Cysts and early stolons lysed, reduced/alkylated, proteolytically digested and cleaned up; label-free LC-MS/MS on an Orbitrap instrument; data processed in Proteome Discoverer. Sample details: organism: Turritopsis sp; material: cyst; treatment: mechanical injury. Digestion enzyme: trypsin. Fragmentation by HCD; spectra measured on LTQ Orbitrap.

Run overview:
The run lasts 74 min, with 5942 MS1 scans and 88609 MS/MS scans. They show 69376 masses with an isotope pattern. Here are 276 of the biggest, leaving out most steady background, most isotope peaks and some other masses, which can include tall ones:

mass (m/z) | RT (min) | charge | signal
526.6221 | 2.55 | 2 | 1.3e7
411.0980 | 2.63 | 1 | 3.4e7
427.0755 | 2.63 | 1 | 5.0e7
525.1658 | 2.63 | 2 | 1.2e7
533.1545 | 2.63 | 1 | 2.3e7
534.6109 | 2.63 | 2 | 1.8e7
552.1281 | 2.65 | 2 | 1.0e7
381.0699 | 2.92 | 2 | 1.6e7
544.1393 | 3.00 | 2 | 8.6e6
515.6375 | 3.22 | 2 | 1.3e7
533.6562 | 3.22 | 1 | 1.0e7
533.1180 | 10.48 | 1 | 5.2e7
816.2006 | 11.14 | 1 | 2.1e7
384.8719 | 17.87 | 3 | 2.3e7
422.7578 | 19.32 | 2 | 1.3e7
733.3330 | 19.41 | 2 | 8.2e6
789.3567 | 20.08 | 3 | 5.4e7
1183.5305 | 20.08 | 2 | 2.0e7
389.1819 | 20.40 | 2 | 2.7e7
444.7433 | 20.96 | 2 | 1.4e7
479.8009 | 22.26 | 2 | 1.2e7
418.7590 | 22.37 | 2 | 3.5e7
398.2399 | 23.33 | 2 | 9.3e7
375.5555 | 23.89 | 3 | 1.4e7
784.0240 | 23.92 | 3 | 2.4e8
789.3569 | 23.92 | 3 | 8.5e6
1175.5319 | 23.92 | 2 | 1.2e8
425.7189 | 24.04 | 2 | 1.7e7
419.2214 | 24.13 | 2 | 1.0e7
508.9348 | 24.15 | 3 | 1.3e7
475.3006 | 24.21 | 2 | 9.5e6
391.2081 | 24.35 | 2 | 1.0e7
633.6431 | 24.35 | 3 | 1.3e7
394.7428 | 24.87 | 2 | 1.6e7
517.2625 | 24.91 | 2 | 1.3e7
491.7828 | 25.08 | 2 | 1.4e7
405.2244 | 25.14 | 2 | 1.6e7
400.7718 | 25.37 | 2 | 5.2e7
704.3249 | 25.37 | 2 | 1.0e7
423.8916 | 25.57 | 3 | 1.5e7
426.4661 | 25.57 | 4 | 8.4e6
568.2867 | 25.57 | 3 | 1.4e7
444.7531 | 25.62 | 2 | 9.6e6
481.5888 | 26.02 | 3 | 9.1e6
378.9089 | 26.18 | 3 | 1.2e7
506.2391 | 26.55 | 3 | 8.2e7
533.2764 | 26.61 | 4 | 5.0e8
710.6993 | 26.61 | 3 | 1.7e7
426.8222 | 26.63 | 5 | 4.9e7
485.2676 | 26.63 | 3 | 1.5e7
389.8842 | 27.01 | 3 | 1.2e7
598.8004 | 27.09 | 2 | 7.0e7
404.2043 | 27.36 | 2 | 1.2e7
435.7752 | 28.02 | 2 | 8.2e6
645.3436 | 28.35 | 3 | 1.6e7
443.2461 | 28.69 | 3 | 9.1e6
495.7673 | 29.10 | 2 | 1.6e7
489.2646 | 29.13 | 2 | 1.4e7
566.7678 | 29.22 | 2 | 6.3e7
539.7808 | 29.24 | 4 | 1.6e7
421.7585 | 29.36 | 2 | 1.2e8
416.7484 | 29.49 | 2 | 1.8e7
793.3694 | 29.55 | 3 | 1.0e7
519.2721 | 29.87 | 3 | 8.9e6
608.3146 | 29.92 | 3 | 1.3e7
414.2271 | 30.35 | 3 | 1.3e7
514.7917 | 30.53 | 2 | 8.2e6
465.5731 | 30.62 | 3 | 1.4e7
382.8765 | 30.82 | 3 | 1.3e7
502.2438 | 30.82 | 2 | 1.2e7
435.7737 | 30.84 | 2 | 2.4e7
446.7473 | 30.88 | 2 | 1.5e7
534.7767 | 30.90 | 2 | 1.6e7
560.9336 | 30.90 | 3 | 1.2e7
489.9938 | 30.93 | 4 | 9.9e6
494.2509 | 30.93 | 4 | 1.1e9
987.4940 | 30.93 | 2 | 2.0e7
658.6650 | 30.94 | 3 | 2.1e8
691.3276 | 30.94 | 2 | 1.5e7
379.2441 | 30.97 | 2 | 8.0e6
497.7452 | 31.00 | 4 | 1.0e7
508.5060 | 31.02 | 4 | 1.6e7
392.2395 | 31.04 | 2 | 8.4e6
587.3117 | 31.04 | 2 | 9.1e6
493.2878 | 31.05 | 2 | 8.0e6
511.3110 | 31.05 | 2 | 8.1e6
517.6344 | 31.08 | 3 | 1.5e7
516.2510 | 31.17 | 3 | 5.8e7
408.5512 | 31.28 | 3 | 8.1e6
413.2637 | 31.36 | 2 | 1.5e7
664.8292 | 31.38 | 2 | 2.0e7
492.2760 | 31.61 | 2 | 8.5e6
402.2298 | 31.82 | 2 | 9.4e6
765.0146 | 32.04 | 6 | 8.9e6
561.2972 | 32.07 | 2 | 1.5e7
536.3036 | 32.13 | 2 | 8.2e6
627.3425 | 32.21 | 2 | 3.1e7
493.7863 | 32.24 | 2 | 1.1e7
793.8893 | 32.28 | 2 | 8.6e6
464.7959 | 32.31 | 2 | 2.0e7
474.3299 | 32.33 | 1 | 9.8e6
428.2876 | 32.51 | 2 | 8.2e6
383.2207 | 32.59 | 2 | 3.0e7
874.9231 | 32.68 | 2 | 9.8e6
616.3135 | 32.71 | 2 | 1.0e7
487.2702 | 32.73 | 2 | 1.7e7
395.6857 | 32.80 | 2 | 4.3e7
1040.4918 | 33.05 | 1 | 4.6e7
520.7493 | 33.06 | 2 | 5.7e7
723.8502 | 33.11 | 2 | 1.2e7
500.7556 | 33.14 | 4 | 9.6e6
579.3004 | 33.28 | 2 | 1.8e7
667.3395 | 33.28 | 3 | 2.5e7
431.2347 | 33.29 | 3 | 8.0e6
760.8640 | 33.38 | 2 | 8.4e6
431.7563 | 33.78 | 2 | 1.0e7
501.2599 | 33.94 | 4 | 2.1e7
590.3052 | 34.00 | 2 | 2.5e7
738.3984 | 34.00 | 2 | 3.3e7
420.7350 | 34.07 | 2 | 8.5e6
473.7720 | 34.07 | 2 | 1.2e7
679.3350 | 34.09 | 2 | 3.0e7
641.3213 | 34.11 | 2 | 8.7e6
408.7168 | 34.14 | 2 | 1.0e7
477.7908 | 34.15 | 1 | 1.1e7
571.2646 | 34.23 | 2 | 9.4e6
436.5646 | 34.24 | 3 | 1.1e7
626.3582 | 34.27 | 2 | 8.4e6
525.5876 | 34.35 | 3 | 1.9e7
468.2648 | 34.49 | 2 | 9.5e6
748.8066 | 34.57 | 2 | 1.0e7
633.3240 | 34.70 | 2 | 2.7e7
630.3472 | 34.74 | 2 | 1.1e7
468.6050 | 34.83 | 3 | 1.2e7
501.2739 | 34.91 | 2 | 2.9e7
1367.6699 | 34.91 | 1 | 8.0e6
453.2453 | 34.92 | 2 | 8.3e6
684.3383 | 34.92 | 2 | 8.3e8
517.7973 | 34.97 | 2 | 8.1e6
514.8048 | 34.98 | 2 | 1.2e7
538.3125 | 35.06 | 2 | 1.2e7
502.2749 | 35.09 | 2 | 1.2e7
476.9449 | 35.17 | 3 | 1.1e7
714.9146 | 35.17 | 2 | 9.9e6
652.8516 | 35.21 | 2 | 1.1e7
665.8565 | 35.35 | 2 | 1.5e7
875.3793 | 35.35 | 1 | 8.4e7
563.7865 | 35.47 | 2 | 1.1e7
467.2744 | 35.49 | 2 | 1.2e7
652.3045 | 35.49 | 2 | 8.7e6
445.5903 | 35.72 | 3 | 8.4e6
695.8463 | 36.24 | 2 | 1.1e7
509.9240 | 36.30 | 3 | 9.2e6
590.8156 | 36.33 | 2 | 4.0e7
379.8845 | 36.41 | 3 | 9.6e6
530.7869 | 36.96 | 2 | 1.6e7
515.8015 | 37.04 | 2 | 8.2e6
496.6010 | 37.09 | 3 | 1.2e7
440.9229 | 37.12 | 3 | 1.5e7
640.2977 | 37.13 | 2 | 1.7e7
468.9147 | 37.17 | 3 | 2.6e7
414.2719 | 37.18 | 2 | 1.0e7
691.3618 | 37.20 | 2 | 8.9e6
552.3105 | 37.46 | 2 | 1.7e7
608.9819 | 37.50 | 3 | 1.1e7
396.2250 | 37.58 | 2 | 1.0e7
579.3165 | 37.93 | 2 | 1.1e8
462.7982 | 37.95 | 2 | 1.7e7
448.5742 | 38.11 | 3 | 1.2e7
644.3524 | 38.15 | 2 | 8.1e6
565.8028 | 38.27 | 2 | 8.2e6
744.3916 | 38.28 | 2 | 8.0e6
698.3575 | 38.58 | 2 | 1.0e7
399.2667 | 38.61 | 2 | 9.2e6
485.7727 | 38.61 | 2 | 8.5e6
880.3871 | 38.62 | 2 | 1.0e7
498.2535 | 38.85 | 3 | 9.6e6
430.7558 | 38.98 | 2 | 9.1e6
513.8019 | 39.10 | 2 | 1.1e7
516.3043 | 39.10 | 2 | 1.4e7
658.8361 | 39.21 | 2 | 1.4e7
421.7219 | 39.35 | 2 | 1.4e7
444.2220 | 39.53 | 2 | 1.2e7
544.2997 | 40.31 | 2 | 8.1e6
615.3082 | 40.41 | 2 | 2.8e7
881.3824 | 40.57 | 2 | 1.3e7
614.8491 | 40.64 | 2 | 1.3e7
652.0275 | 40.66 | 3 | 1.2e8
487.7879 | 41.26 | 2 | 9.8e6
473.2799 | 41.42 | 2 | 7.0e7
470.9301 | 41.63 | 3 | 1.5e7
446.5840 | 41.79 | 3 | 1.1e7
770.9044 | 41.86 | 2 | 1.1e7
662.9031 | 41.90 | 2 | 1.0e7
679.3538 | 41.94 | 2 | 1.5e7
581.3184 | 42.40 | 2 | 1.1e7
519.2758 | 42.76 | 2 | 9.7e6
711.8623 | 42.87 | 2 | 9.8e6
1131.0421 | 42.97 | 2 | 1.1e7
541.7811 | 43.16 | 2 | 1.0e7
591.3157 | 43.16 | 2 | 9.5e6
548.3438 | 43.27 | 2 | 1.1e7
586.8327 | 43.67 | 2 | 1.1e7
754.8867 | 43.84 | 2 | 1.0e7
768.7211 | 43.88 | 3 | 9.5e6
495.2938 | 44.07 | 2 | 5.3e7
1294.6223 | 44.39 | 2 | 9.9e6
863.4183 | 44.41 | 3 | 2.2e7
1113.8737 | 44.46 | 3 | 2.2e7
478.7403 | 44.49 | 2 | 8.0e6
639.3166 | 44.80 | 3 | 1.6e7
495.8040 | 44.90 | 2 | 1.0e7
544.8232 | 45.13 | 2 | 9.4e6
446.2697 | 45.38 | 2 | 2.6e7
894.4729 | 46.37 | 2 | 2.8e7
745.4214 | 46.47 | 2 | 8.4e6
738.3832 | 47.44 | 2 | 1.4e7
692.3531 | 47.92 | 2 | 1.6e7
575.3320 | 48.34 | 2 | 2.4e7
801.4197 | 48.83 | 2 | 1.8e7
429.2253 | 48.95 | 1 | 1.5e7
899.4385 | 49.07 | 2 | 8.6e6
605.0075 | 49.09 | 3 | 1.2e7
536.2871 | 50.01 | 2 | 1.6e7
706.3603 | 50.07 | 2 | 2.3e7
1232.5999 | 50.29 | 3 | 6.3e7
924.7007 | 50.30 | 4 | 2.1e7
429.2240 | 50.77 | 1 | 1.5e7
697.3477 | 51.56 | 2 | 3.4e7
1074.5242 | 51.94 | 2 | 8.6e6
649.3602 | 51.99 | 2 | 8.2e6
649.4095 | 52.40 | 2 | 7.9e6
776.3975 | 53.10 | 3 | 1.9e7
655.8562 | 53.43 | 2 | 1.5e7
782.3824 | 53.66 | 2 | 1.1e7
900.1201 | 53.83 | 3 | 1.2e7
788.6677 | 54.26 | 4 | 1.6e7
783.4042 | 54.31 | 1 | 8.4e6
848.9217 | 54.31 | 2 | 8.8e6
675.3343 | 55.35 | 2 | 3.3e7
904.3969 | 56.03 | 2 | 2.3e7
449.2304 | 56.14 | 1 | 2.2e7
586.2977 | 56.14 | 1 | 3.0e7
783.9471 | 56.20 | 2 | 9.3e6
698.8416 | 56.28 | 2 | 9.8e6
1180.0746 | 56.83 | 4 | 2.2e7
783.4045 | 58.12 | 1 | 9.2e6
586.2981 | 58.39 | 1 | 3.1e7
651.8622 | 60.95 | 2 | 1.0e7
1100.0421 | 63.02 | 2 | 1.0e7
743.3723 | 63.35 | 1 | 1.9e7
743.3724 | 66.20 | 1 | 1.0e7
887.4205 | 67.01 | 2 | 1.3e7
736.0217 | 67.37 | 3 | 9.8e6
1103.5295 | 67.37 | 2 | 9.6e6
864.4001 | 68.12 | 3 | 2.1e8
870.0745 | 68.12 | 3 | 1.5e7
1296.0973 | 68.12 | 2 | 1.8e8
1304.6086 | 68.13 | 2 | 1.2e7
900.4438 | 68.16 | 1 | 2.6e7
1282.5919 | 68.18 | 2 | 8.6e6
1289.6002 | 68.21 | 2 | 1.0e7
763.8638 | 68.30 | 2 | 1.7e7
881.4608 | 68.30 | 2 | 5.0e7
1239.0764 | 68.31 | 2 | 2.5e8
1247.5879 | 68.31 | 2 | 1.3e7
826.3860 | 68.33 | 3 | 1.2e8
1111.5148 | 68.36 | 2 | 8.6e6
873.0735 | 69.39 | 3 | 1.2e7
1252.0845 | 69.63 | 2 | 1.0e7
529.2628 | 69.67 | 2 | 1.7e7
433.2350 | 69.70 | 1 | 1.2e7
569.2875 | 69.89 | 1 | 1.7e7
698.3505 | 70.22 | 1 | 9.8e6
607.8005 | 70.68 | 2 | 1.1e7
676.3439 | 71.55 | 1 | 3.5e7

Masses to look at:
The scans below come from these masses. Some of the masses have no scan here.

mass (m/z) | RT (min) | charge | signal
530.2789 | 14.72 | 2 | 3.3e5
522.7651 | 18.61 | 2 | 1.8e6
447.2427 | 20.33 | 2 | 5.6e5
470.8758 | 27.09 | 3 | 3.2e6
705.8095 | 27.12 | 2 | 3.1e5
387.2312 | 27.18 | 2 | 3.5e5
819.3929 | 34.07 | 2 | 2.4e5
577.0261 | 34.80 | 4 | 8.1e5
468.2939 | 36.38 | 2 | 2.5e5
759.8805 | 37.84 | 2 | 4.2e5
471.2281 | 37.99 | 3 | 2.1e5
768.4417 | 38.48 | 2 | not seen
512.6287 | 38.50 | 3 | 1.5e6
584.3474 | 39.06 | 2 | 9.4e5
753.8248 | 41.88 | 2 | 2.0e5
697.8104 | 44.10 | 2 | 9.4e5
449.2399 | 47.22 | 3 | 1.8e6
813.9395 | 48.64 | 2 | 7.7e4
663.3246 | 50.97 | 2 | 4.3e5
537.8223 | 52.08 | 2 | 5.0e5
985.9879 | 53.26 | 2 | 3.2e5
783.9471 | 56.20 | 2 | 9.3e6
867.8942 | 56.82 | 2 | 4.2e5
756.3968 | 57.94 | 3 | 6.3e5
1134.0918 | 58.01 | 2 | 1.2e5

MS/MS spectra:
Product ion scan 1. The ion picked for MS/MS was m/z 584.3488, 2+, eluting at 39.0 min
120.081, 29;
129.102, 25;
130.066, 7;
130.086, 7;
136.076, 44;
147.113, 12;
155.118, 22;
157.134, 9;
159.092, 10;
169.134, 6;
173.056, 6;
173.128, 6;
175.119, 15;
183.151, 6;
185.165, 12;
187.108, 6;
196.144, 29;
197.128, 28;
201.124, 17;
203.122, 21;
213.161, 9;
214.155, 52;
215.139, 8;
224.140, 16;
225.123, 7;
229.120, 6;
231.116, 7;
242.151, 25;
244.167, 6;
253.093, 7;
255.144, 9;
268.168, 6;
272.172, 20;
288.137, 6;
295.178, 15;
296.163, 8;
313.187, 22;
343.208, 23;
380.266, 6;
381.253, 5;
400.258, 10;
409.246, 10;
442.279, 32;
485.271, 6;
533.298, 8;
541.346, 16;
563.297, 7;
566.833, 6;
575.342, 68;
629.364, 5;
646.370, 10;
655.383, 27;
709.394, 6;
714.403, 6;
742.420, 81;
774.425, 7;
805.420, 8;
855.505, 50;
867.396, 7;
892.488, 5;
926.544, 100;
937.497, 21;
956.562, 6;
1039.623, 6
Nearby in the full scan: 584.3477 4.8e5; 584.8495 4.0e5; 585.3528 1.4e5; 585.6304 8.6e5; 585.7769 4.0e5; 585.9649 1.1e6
Explained peaks: 175.119 -> y1; 272.172 -> y2; 343.208 -> y3; 442.279 -> y4; 541.346 -> y5; 655.383 -> y6; 742.420 -> y7; 855.505 -> y8; 926.544 -> y9; 1039.623 -> y10; 242.151 -> b2; 313.187 -> b3; 255.144 -> y2-NH3; 224.140 -> b2-H2O; 225.123 -> b2-NH3; 295.178 -> b3-H2O; 296.163 -> b3-NH3; 409.246 -> b4-NH3; 709.394 -> b7-NH3; 214.155 -> a2; 575.342 -> parent-H2O^2; 173.128 -> internal LS-CO; 201.124 -> internal LS; 268.168 -> internal VAP
Candidate: QLALSNVVAPR
ID confidence: 99%
Also possible: -

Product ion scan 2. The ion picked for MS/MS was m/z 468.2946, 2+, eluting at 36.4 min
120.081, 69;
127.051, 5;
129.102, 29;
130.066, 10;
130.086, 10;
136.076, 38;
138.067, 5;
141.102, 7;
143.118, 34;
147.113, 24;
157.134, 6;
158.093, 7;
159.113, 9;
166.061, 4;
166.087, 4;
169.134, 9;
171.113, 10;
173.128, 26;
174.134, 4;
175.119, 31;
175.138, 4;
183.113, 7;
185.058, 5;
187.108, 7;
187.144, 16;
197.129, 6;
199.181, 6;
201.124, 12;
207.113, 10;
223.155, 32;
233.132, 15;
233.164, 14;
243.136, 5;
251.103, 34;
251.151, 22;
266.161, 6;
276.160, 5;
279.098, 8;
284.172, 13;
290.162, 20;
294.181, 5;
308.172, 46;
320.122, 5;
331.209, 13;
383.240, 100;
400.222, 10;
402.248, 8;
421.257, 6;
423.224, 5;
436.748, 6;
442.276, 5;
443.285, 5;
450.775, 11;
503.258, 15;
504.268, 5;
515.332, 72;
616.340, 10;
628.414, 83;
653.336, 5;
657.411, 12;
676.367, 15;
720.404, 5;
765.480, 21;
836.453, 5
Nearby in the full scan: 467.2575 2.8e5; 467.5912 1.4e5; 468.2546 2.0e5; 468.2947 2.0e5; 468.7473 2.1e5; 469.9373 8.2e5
Explained peaks: 175.119 -> y1; 402.248 -> y3; 515.332 -> y4; 628.414 -> y5; 765.480 -> y6; 383.240 -> y6^2; 171.113 -> b2; 308.172 -> b3; 421.257 -> b4; 158.093 -> y1-NH3; 290.162 -> b3-H2O; 143.118 -> a2; 223.155 -> internal IH-CO; 251.151 -> internal IH
Candidate: GIHIINLR
ID confidence: 98%
Also possible: -

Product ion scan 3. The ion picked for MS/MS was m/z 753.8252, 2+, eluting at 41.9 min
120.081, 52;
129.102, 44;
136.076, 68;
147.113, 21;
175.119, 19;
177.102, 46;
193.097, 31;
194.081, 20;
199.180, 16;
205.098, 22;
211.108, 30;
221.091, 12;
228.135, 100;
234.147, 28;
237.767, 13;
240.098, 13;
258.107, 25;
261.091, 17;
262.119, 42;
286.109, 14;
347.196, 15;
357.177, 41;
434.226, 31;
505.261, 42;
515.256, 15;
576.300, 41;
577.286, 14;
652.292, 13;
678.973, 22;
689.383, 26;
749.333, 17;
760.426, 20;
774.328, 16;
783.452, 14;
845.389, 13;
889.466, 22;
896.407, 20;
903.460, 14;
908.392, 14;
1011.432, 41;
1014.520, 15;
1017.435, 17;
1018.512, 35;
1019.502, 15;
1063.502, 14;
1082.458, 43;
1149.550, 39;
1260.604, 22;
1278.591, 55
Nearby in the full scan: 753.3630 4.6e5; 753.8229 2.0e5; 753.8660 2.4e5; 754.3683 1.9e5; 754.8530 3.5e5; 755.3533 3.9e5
Explained peaks: 147.113 -> y1; 347.196 -> y3; 749.333 -> y7; 896.407 -> y8; 1011.432 -> y9; 1082.458 -> y10; 205.098 -> b2; 262.119 -> b3; 129.102 -> y1-H2O; 177.102 -> a2; 120.081 -> imm F; 136.076 -> imm Y
Candidate: GFGYADFDSAEEAK
ID confidence: 99%
Also possible: -

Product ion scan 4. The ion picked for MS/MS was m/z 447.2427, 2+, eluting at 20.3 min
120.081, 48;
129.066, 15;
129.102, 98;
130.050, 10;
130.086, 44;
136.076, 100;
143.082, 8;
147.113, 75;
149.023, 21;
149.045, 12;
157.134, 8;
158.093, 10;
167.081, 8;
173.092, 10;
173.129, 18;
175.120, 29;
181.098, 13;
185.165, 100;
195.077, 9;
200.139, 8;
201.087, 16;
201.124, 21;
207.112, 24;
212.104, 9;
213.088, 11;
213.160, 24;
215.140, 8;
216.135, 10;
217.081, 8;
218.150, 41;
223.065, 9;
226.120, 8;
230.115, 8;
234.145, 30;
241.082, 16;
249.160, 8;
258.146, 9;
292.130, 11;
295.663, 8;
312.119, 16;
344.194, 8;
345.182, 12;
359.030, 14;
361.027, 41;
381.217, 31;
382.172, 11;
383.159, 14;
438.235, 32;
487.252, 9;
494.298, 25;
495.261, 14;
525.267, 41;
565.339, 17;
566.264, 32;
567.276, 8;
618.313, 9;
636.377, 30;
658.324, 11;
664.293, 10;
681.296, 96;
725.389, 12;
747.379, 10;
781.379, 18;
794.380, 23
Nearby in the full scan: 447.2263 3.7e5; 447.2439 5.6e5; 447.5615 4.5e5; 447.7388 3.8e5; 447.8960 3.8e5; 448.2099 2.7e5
Explained peaks: no ion series assigned
Candidate: no peptide assigned

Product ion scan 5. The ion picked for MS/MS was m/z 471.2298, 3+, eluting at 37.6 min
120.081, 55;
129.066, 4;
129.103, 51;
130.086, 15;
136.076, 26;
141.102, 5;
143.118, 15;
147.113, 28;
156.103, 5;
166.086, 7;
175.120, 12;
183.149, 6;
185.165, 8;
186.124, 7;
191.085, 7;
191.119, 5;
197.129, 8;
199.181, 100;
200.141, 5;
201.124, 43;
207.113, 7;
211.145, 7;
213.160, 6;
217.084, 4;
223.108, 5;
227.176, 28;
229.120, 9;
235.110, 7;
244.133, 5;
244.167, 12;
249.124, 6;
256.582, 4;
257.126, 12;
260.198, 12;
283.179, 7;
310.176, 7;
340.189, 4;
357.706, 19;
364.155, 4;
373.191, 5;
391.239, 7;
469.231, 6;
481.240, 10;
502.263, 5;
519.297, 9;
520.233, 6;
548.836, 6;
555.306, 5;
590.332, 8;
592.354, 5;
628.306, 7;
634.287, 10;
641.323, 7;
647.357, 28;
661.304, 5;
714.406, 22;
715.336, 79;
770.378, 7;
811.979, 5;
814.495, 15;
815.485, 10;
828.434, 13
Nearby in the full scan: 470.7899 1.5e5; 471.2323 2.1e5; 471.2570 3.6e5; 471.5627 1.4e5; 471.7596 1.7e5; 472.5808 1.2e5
Explained peaks: 147.113 -> y1; 260.198 -> y2; 391.239 -> y3; 519.297 -> y4; 590.332 -> y5; 647.357 -> y6; 244.133 -> b2; 634.287 -> b5; 129.103 -> y1-H2O; 130.086 -> y1-NH3; 373.191 -> b3-H2O; 257.126 -> internal GAQ; 120.081 -> imm F
Candidate: DKFENMGAQMLK
ID confidence: 99%
Also possible: -

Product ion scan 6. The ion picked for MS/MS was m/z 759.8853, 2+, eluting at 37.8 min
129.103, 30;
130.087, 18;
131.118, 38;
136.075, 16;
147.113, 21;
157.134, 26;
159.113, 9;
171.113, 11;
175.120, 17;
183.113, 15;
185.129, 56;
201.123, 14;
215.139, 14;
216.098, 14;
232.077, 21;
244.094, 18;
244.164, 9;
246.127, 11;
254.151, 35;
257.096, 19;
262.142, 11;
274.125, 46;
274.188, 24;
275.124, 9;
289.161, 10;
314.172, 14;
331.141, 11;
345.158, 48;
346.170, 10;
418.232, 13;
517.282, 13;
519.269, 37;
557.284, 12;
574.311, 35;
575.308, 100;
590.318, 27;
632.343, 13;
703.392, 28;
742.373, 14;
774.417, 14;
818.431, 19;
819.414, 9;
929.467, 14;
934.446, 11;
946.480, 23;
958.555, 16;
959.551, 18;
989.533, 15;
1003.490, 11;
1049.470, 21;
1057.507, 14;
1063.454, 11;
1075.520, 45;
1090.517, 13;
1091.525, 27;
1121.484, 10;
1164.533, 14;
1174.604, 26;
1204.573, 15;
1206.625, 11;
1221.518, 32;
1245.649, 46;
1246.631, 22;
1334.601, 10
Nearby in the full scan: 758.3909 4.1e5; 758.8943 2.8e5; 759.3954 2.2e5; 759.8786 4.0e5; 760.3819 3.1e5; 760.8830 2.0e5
Explained peaks: 147.113 -> y1; 262.142 -> y2; 418.232 -> y4; 519.269 -> y5; 590.318 -> y6; 703.392 -> y7; 818.431 -> y8; 946.480 -> y9; 1075.520 -> y10; 1174.604 -> y11; 1245.649 -> y12; 274.125 -> b2; 345.158 -> b3; 129.103 -> y1-H2O; 130.087 -> y1-NH3; 929.467 -> y9-NH3; 1057.507 -> y10-H2O; 246.127 -> a2
Candidate: LC[+57.0215]AVEQDLATGVDK
ID confidence: 90%
Also possible: -

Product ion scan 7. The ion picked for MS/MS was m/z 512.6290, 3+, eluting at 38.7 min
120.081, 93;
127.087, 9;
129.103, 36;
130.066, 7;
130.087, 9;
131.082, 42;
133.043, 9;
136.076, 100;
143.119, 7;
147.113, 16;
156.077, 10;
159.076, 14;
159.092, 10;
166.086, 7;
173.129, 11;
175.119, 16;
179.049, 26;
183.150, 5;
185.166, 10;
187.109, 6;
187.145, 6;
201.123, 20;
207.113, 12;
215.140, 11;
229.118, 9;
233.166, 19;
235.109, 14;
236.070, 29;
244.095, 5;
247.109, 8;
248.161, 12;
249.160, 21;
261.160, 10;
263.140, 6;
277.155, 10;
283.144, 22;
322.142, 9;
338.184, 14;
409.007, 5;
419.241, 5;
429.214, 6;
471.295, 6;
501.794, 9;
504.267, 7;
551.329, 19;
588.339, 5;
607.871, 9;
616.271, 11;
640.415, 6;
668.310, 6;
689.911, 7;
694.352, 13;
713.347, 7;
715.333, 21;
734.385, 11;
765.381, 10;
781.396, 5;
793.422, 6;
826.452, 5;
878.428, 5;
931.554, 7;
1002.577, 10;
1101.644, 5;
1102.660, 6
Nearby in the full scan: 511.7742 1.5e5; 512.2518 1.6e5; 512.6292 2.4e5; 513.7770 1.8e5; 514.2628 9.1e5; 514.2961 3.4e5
Explained peaks: 147.113 -> y1; 248.161 -> y2; 931.554 -> y8; 1002.577 -> y9; 501.794 -> y9^2; 1101.644 -> y10; 551.329 -> y10^2; 607.871 -> y11^2; 159.076 -> b2; 322.142 -> b3; 129.103 -> y1-H2O; 130.087 -> y1-NH3; 131.082 -> a2; 136.076 -> imm Y
Candidate: SAYLVADKVEVITK
ID confidence: 99%
Also possible: -

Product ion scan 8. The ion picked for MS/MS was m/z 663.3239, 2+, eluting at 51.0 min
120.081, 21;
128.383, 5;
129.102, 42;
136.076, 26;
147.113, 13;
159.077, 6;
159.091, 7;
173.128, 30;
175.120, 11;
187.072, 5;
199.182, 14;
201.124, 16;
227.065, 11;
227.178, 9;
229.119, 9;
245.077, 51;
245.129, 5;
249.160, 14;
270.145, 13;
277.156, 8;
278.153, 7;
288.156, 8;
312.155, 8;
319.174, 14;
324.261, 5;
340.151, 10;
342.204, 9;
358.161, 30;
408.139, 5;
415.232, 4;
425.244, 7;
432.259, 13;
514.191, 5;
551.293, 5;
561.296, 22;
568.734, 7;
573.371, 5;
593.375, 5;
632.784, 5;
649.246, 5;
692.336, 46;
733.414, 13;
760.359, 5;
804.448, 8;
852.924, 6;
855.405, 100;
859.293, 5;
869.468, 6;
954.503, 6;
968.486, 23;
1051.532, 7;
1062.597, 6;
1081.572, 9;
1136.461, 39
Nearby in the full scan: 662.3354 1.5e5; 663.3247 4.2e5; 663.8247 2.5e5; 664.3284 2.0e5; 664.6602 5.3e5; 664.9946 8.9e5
Explained peaks: 175.120 -> y1; 319.174 -> y3; 432.259 -> y4; 561.296 -> y5; 692.336 -> y6; 855.405 -> y7; 968.486 -> y8; 1081.572 -> y9; 245.077 -> b2; 358.161 -> b3; 245.129 -> y2-NH3; 415.232 -> y4-NH3; 227.065 -> b2-H2O; 340.151 -> b3-H2O; 199.182 -> internal LL-CO; 201.124 -> internal DL-CO; 227.178 -> internal LL; 229.119 -> internal DL; 249.160 -> internal LY-CO; 277.156 -> internal LY; 342.204 -> internal DLL; 136.076 -> imm Y
Candidate: EDLLYMELGSR
ID confidence: 99%
Also possible: -

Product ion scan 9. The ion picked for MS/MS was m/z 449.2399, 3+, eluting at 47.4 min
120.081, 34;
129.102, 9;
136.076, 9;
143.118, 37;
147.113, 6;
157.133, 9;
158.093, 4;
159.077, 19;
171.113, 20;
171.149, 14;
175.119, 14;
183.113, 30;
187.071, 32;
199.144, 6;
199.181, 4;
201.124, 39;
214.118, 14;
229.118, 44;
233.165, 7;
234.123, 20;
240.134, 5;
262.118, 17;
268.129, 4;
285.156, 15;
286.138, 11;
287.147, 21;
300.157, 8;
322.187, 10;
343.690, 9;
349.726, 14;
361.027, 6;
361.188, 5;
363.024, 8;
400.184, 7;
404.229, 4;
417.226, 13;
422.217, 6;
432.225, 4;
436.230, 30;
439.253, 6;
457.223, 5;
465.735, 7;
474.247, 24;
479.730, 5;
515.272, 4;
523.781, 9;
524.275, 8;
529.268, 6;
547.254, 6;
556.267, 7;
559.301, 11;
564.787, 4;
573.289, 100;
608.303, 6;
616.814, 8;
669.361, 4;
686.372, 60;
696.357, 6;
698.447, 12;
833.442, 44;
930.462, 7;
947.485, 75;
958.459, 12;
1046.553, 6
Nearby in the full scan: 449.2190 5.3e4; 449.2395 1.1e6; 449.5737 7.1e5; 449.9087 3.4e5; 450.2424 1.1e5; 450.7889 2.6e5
Explained peaks: 175.119 -> y1; 322.187 -> y2; 436.230 -> y3; 573.289 -> y4; 287.147 -> y4^2; 686.372 -> y5; 343.690 -> y5^2; 833.442 -> y6; 417.226 -> y6^2; 947.485 -> y7; 474.247 -> y7^2; 1046.553 -> y8; 523.781 -> y8^2; 559.301 -> y9^2; 616.814 -> y10^2; 229.118 -> b2; 300.157 -> b3; 158.093 -> y1-NH3; 556.267 -> y4-NH3; 930.462 -> y7-NH3; 465.735 -> y7-NH3^2; 515.272 -> y8-NH3^2; 608.303 -> y10-NH3^2; 201.124 -> a2; 143.118 -> internal AV-CO; 159.077 -> internal DA-CO; 171.113 -> internal AV; 187.071 -> internal DA; 214.118 -> internal VN; 234.123 -> internal NF-CO; 262.118 -> internal NF; 285.156 -> internal AVN; 286.138 -> internal DAV; 361.188 -> internal VNF; 400.184 -> internal DAVN; 432.225 -> internal AVNF; 120.081 -> imm F
Candidate: LDAVNFIHNFR
ID confidence: 99%
Also possible: -

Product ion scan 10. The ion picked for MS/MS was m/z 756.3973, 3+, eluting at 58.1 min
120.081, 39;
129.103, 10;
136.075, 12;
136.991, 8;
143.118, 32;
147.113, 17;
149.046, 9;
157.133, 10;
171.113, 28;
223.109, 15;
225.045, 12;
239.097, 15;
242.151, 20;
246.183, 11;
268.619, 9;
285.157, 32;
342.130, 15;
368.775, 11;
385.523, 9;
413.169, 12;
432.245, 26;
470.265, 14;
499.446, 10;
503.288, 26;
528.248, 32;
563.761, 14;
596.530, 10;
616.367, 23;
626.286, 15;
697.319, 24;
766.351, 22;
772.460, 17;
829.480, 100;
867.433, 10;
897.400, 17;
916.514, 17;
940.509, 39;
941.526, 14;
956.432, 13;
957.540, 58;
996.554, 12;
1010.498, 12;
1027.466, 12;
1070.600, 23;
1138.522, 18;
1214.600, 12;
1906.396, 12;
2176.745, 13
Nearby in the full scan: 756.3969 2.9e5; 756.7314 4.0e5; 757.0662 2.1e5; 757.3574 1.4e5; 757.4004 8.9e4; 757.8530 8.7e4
Explained peaks: 147.113 -> y1; 246.183 -> y2; 432.245 -> y4; 503.288 -> y5; 616.367 -> y6; 772.460 -> y8; 829.480 -> y9; 957.540 -> y10; 1010.498 -> b10; 129.103 -> y1-H2O; 940.509 -> y10-NH3; 470.265 -> y10-H2O^2; 242.151 -> internal AVA; 285.157 -> internal VQG; 342.130 -> internal PDE; 413.169 -> internal PDEA
Candidate: DVNPDEAVAVGAAVQGGVLAGEVK selected as M+2
ID confidence: 85%
Also possible: DVN[+0.9840]PDEAVAVGAAVQGGVLAGEVK selected as M+1, probability 5%

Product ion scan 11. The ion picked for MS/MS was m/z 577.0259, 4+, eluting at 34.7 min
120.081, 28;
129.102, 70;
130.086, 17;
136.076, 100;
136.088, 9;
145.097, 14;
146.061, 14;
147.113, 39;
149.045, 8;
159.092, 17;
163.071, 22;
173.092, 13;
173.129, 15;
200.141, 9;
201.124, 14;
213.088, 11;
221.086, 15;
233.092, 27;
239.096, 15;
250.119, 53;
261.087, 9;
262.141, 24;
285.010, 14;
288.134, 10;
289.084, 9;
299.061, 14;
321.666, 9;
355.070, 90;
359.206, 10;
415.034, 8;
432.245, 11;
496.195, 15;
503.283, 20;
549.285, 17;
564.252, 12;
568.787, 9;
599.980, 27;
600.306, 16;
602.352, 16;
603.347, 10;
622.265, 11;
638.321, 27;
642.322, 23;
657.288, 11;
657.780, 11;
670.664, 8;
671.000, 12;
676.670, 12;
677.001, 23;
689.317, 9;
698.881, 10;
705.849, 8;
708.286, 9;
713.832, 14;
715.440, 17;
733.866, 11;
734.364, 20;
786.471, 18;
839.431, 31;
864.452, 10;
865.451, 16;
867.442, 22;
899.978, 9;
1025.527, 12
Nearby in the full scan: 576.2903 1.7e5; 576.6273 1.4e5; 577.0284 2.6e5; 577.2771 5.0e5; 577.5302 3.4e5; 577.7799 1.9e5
Explained peaks: 147.113 -> y1; 262.141 -> y2; 432.245 -> y4; 503.283 -> y5; 602.352 -> y6; 715.440 -> y7; 786.471 -> y8; 698.881 -> y13^2; 599.980 -> y17^3; 638.321 -> y18^3; 676.670 -> y19^3; 129.102 -> y1-H2O; 130.086 -> y1-NH3; 261.087 -> b2-NH3; 250.119 -> a2; 136.076 -> imm Y; 677.001 -> y19^3 13C
Candidate: NYDDGTQDRPYGHALVAGIDK
ID confidence: 99%
Also possible: -

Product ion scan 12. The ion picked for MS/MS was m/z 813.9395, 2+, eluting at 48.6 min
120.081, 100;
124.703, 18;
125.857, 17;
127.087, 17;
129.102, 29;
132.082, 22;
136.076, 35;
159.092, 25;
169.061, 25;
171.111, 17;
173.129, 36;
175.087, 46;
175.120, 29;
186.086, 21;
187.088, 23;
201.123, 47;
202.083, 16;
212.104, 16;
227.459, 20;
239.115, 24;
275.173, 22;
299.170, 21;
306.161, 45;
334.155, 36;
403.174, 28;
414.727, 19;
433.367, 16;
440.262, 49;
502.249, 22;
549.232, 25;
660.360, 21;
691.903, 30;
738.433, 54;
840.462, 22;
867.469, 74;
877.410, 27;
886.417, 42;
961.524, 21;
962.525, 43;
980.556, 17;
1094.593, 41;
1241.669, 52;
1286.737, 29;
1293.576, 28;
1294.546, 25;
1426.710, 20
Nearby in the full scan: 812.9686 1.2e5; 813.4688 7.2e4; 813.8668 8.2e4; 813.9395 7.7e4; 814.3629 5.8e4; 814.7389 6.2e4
Explained peaks: 175.120 -> y1; 440.262 -> y4; 738.433 -> y7; 867.469 -> y8; 980.556 -> y9; 1094.593 -> y10; 1241.669 -> y11; 201.123 -> b2; 173.129 -> a2; 299.170 -> internal LGQ; 120.081 -> imm F
Candidate: SLGQFNLEGIQPAPR
ID confidence: 99%
Also possible: -

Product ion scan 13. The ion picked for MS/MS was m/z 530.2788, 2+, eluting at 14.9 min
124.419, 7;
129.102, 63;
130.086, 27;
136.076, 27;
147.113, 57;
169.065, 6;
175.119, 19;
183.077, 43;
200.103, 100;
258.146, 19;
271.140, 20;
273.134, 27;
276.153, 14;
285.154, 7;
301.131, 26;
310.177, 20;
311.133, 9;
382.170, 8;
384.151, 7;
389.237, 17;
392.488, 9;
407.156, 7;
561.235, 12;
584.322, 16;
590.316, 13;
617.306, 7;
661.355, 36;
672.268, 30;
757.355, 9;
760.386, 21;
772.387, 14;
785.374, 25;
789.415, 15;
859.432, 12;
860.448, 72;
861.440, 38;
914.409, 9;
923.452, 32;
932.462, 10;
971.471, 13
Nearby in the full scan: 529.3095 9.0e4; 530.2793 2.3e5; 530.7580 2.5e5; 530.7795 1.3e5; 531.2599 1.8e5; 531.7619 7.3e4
Explained peaks: 147.113 -> y1; 276.153 -> y2; 389.237 -> y3; 590.316 -> y5; 661.355 -> y6; 789.415 -> y7; 860.448 -> y8; 200.103 -> b2; 271.140 -> b3; 129.102 -> y1-H2O; 130.086 -> y1-NH3; 258.146 -> y2-H2O; 772.387 -> y7-NH3; 971.471 -> y9-NH3; 183.077 -> b2-NH3; 382.170 -> b4-NH3
Candidate: AQAQASNLEK
ID confidence: 99%
Also possible: -

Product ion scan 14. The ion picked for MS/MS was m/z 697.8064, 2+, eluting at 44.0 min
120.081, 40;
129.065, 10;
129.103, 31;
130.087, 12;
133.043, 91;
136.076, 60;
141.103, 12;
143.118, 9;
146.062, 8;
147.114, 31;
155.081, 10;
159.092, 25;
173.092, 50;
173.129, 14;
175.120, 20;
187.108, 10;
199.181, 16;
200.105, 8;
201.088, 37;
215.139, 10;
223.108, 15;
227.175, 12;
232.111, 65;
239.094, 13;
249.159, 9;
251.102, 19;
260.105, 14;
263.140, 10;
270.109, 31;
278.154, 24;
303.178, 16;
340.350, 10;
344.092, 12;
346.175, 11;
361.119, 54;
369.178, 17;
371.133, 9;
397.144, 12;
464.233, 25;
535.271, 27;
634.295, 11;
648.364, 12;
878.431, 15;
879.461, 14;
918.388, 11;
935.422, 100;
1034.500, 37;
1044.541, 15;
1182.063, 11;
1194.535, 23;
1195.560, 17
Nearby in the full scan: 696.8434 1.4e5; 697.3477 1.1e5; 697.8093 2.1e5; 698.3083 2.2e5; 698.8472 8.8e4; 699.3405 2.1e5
Explained peaks: 147.114 -> y1; 278.154 -> y2; 464.233 -> y3; 535.271 -> y4; 1034.500 -> y9; 1194.535 -> y10; 201.088 -> b2; 361.119 -> b3; 129.103 -> y1-H2O; 130.087 -> y1-NH3; 173.092 -> a2; 133.043 -> imm C(cam); 159.092 -> imm W
Candidate: AEC[+57.0215]VGDDIAWMK
ID confidence: 99%
Also possible: -

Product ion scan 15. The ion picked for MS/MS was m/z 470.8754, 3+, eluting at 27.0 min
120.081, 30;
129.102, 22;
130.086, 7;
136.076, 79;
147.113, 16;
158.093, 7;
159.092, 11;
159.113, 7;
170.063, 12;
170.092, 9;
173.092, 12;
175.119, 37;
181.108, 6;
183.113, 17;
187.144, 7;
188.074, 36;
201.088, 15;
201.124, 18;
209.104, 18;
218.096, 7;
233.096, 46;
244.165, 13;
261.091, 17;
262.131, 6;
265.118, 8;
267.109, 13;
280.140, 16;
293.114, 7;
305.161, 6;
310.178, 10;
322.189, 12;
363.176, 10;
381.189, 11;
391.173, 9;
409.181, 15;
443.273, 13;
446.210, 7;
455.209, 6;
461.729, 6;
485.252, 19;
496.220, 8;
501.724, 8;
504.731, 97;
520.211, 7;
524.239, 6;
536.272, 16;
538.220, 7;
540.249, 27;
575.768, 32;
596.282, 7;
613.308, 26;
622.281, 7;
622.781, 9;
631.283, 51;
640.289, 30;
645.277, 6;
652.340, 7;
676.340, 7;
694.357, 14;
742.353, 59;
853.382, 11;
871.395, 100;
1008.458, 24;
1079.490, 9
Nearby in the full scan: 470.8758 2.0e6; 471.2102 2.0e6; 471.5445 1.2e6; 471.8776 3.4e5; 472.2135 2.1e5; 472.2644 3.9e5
Explained peaks: 175.119 -> y1; 322.189 -> y2; 485.252 -> y3; 613.308 -> y4; 742.353 -> y5; 871.395 -> y6; 1008.458 -> y7; 504.731 -> y7^2; 1079.490 -> y8; 540.249 -> y8^2; 575.768 -> y9^2; 640.289 -> y10^2; 261.091 -> b2; 158.093 -> y1-NH3; 305.161 -> y2-NH3; 596.282 -> y4-NH3; 853.382 -> y6-H2O; 496.220 -> y7-NH3^2; 631.283 -> y10-H2O^2; 233.096 -> a2; 173.092 -> internal EA-CO; 181.108 -> internal AH-CO; 201.088 -> internal EA; 209.104 -> internal AH; 267.109 -> internal HE; 280.140 -> internal AAH; 409.181 -> internal EAAH; 120.081 -> imm F; 136.076 -> imm Y
Candidate: MEAAHEEQYFR
ID confidence: 99%
Also possible: -

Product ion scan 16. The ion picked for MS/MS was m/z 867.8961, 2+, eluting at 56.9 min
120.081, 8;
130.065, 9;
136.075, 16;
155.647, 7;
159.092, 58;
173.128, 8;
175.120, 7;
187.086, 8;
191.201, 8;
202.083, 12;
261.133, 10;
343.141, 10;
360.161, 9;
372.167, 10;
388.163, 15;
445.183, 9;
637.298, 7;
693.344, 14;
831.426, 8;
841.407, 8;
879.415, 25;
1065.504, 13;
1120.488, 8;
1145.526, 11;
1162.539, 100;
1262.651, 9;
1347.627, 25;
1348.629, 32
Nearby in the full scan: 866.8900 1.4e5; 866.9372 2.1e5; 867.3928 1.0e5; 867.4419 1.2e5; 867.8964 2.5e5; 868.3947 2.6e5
Explained peaks: 175.120 -> y1; 879.415 -> y7; 1065.504 -> y8; 1162.539 -> y9; 1347.627 -> y11; 202.083 -> b2; 388.163 -> b3; 445.183 -> b4; 1145.526 -> y9-NH3; 637.298 -> y10-NH3^2; 372.167 -> internal WGQ; 120.081 -> imm F; 159.092 -> imm W; 1348.629 -> y11 13C
Candidate: NSWGQPWGE[+14.0157]NGWFR
ID confidence: 75%
Also possible: -

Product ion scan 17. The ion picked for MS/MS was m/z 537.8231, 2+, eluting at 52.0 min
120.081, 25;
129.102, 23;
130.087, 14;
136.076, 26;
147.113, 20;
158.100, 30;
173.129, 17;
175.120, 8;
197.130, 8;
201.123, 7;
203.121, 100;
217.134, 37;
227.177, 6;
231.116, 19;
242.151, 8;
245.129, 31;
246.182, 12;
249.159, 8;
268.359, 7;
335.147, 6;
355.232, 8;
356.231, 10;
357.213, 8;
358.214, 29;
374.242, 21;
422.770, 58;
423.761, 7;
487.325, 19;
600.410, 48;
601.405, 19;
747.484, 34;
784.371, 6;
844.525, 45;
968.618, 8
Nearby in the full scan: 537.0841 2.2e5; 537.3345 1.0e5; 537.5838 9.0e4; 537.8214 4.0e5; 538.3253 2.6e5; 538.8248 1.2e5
Explained peaks: 147.113 -> y1; 246.182 -> y2; 374.242 -> y3; 487.325 -> y4; 600.410 -> y5; 747.484 -> y6; 844.525 -> y7; 422.770 -> y7^2; 231.116 -> b2; 129.102 -> y1-H2O; 130.087 -> y1-NH3; 356.231 -> y3-H2O; 357.213 -> y3-NH3; 203.121 -> a2; 197.130 -> internal VP; 217.134 -> internal PF-CO; 227.177 -> internal LI; 242.151 -> internal IQ; 245.129 -> internal PF; 358.214 -> internal PFL; 120.081 -> imm F
Candidate: MVPFLIQVK
ID confidence: 99%
Also possible: -

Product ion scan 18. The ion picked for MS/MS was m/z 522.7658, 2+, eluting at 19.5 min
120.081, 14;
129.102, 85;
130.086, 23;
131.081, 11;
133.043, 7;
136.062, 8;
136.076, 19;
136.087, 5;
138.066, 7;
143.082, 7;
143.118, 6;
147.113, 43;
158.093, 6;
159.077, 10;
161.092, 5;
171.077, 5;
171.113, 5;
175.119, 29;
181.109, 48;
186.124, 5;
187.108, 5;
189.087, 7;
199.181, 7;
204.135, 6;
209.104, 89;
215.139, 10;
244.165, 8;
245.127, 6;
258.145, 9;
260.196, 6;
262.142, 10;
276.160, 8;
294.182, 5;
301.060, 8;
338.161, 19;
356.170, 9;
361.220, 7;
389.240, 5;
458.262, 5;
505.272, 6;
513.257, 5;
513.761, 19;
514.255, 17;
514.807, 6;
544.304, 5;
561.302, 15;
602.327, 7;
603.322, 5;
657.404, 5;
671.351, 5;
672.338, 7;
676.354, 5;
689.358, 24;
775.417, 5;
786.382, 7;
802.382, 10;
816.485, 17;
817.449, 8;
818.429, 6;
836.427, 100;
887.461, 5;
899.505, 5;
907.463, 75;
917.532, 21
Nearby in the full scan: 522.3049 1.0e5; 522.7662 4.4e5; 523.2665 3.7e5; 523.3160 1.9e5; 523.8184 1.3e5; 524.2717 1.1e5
Explained peaks: 175.119 -> y1; 361.220 -> y3; 561.302 -> y5; 689.358 -> y6; 836.427 -> y7; 907.463 -> y8; 209.104 -> b2; 356.170 -> b3; 158.093 -> y1-NH3; 245.127 -> y2-NH3; 671.351 -> y6-H2O; 672.338 -> y6-NH3; 338.161 -> b3-H2O; 181.109 -> a2; 513.761 -> parent-H2O^2; 514.255 -> parent-NH3^2; 187.108 -> internal VS; 120.081 -> imm F
Candidate: HAFQAEVSR
ID confidence: 99%
Also possible: -

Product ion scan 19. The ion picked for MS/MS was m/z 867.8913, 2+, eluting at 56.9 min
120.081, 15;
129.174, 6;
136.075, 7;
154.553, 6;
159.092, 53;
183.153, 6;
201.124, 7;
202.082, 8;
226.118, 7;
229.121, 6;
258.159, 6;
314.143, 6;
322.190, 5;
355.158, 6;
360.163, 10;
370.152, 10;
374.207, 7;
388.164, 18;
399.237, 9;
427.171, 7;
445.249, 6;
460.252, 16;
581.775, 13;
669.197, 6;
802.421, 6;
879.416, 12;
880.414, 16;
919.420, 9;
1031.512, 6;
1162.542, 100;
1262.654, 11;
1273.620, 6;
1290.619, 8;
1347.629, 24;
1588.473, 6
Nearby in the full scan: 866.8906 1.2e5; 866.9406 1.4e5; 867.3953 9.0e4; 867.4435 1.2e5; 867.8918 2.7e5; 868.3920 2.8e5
Explained peaks: 322.190 -> y2; 879.416 -> y7; 1162.542 -> y9; 581.775 -> y9^2; 1290.619 -> y10; 1347.629 -> y11; 202.082 -> b2; 388.164 -> b3; 370.152 -> b3-H2O; 427.171 -> b4-H2O; 360.163 -> a3; 226.118 -> internal QP; 120.081 -> imm F; 159.092 -> imm W
Candidate: NSWGQPWGE[+14.0157]NGWFR
ID confidence: 35%
Also possible: -

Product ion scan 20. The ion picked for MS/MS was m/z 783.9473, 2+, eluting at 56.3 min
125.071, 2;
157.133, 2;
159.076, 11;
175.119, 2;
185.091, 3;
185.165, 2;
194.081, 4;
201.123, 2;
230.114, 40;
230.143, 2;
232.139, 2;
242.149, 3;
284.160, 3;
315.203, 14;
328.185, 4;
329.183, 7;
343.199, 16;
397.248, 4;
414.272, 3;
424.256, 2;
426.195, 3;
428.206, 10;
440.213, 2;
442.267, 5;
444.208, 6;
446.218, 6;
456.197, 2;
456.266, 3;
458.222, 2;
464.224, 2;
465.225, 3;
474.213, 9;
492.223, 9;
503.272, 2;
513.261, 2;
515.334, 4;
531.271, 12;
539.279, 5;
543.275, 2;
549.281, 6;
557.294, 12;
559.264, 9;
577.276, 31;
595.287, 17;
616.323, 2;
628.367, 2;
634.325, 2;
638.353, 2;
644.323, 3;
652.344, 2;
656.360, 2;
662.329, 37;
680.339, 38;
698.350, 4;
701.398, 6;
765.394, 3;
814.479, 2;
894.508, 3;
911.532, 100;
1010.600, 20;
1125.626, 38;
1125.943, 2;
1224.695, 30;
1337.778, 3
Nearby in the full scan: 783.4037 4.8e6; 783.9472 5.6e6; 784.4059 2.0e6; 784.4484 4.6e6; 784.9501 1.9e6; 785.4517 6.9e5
Explained peaks: 175.119 -> y1; 232.139 -> y2; 515.334 -> y5; 814.479 -> y8; 911.532 -> y9; 456.266 -> y9^2; 1010.600 -> y10; 1125.626 -> y11; 1224.695 -> y12; 1337.778 -> y13; 159.076 -> b2; 230.114 -> b3; 343.199 -> b4; 442.267 -> b5; 557.294 -> b6; 656.360 -> b7; 894.508 -> y9-NH3; 424.256 -> b5-H2O; 539.279 -> b6-H2O; 638.353 -> b7-H2O; 315.203 -> a4; 414.272 -> a5; 628.367 -> a7; 242.149 -> internal GAI; 328.185 -> internal IVD
Candidate: TGAIVDVPVGE[+14.0157]GLLGR
ID confidence: 45%
Also possible: -

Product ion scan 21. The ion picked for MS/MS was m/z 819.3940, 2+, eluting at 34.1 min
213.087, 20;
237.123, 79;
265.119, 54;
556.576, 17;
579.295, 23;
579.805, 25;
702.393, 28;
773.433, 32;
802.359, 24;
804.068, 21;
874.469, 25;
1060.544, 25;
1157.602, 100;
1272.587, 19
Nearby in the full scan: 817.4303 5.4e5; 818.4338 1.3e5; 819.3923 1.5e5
Explained peaks: 702.393 -> y7; 773.433 -> y8; 874.469 -> y9; 1060.544 -> y11; 1157.602 -> y12; 579.295 -> y12^2; 265.119 -> b2; 237.123 -> a2; 213.087 -> internal DP
Candidate: TYTDPDATANAAISAR
ID confidence: 90%
Also possible: -

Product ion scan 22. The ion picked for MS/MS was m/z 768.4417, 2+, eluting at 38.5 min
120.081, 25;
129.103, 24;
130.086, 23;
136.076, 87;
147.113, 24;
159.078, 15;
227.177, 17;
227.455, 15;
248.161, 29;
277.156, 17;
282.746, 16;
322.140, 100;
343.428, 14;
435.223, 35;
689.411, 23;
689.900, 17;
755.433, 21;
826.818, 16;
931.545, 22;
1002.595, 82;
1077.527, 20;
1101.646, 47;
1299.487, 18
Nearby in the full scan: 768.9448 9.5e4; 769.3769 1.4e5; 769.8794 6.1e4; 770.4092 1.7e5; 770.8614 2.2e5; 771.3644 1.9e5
The same neutral mass as scan 7, at another charge and at about the same time. Shared peaks include scan 7's b2, b3, y1, y2, y8, y9 and y10.
Explained peaks: 147.113 -> y1; 248.161 -> y2; 931.545 -> y8; 1002.595 -> y9; 1101.646 -> y10; 689.411 -> y12^2; 159.078 -> b2; 322.140 -> b3; 435.223 -> b4; 129.103 -> y1-H2O; 130.086 -> y1-NH3; 277.156 -> internal YL; 136.076 -> imm Y
Candidate: SAYLVADKVEVITK
ID confidence: 99%
Also possible: -

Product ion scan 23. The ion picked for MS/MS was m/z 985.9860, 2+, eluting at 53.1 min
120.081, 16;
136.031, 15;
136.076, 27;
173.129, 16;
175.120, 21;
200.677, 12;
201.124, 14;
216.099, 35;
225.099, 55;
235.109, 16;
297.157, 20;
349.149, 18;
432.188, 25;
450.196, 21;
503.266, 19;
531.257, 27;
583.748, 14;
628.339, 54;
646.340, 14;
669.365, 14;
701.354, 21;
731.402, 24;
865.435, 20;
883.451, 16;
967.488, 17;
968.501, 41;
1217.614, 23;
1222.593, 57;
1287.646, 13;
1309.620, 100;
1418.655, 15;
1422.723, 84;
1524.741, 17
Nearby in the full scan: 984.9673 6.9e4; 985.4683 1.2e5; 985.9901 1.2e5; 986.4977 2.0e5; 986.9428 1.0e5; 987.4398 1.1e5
Explained peaks: 175.120 -> y1; 628.339 -> y6; 1222.593 -> y12; 1309.620 -> y13; 1422.723 -> y14; 235.109 -> b2; 349.149 -> b3; 450.196 -> b4; 432.188 -> b4-H2O; 531.257 -> b5-H2O; 173.129 -> internal TV-CO; 201.124 -> internal TV; 216.099 -> internal NT; 120.081 -> imm F; 136.076 -> imm Y
Candidate: YANTVLSGGTTMFPGIADR
ID confidence: 90%
Also possible: -

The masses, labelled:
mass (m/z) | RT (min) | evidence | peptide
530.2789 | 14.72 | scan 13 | AQAQASNLEK
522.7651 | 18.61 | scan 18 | HAFQAEVSR
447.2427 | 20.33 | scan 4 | not assigned
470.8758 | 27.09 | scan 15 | MEAAHEEQYFR
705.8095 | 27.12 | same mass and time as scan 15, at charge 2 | MEAAHEEQYFR
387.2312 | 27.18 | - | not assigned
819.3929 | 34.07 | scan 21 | TYTDPDATANAAISAR
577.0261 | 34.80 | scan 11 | NYDDGTQDRPYGHALVAGIDK
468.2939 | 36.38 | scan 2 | GIHIINLR
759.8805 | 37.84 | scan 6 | LC[+57.0215]AVEQDLATGVDK
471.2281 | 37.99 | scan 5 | DKFENMGAQMLK
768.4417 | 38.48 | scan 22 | SAYLVADKVEVITK
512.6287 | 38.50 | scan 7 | SAYLVADKVEVITK
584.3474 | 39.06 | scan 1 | QLALSNVVAPR
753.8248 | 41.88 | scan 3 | GFGYADFDSAEEAK
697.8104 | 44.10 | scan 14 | AEC[+57.0215]VGDDIAWMK
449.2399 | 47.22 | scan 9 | LDAVNFIHNFR
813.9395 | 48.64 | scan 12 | SLGQFNLEGIQPAPR
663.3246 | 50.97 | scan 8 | EDLLYMELGSR
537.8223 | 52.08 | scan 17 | MVPFLIQVK
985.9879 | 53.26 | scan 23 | YANTVLSGGTTMFPGIADR
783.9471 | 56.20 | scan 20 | TGAIVDVPVGE[+14.0157]GLLGR (only a guess)
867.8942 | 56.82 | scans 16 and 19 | NSWGQPWGE[+14.0157]NGWFR (uncertain)
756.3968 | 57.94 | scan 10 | DVNPDEAVAVGAAVQGGVLAGEVK selected as M+2
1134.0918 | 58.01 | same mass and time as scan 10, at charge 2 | DVNPDEAVAVGAAVQGGVLAGEVK selected as M+2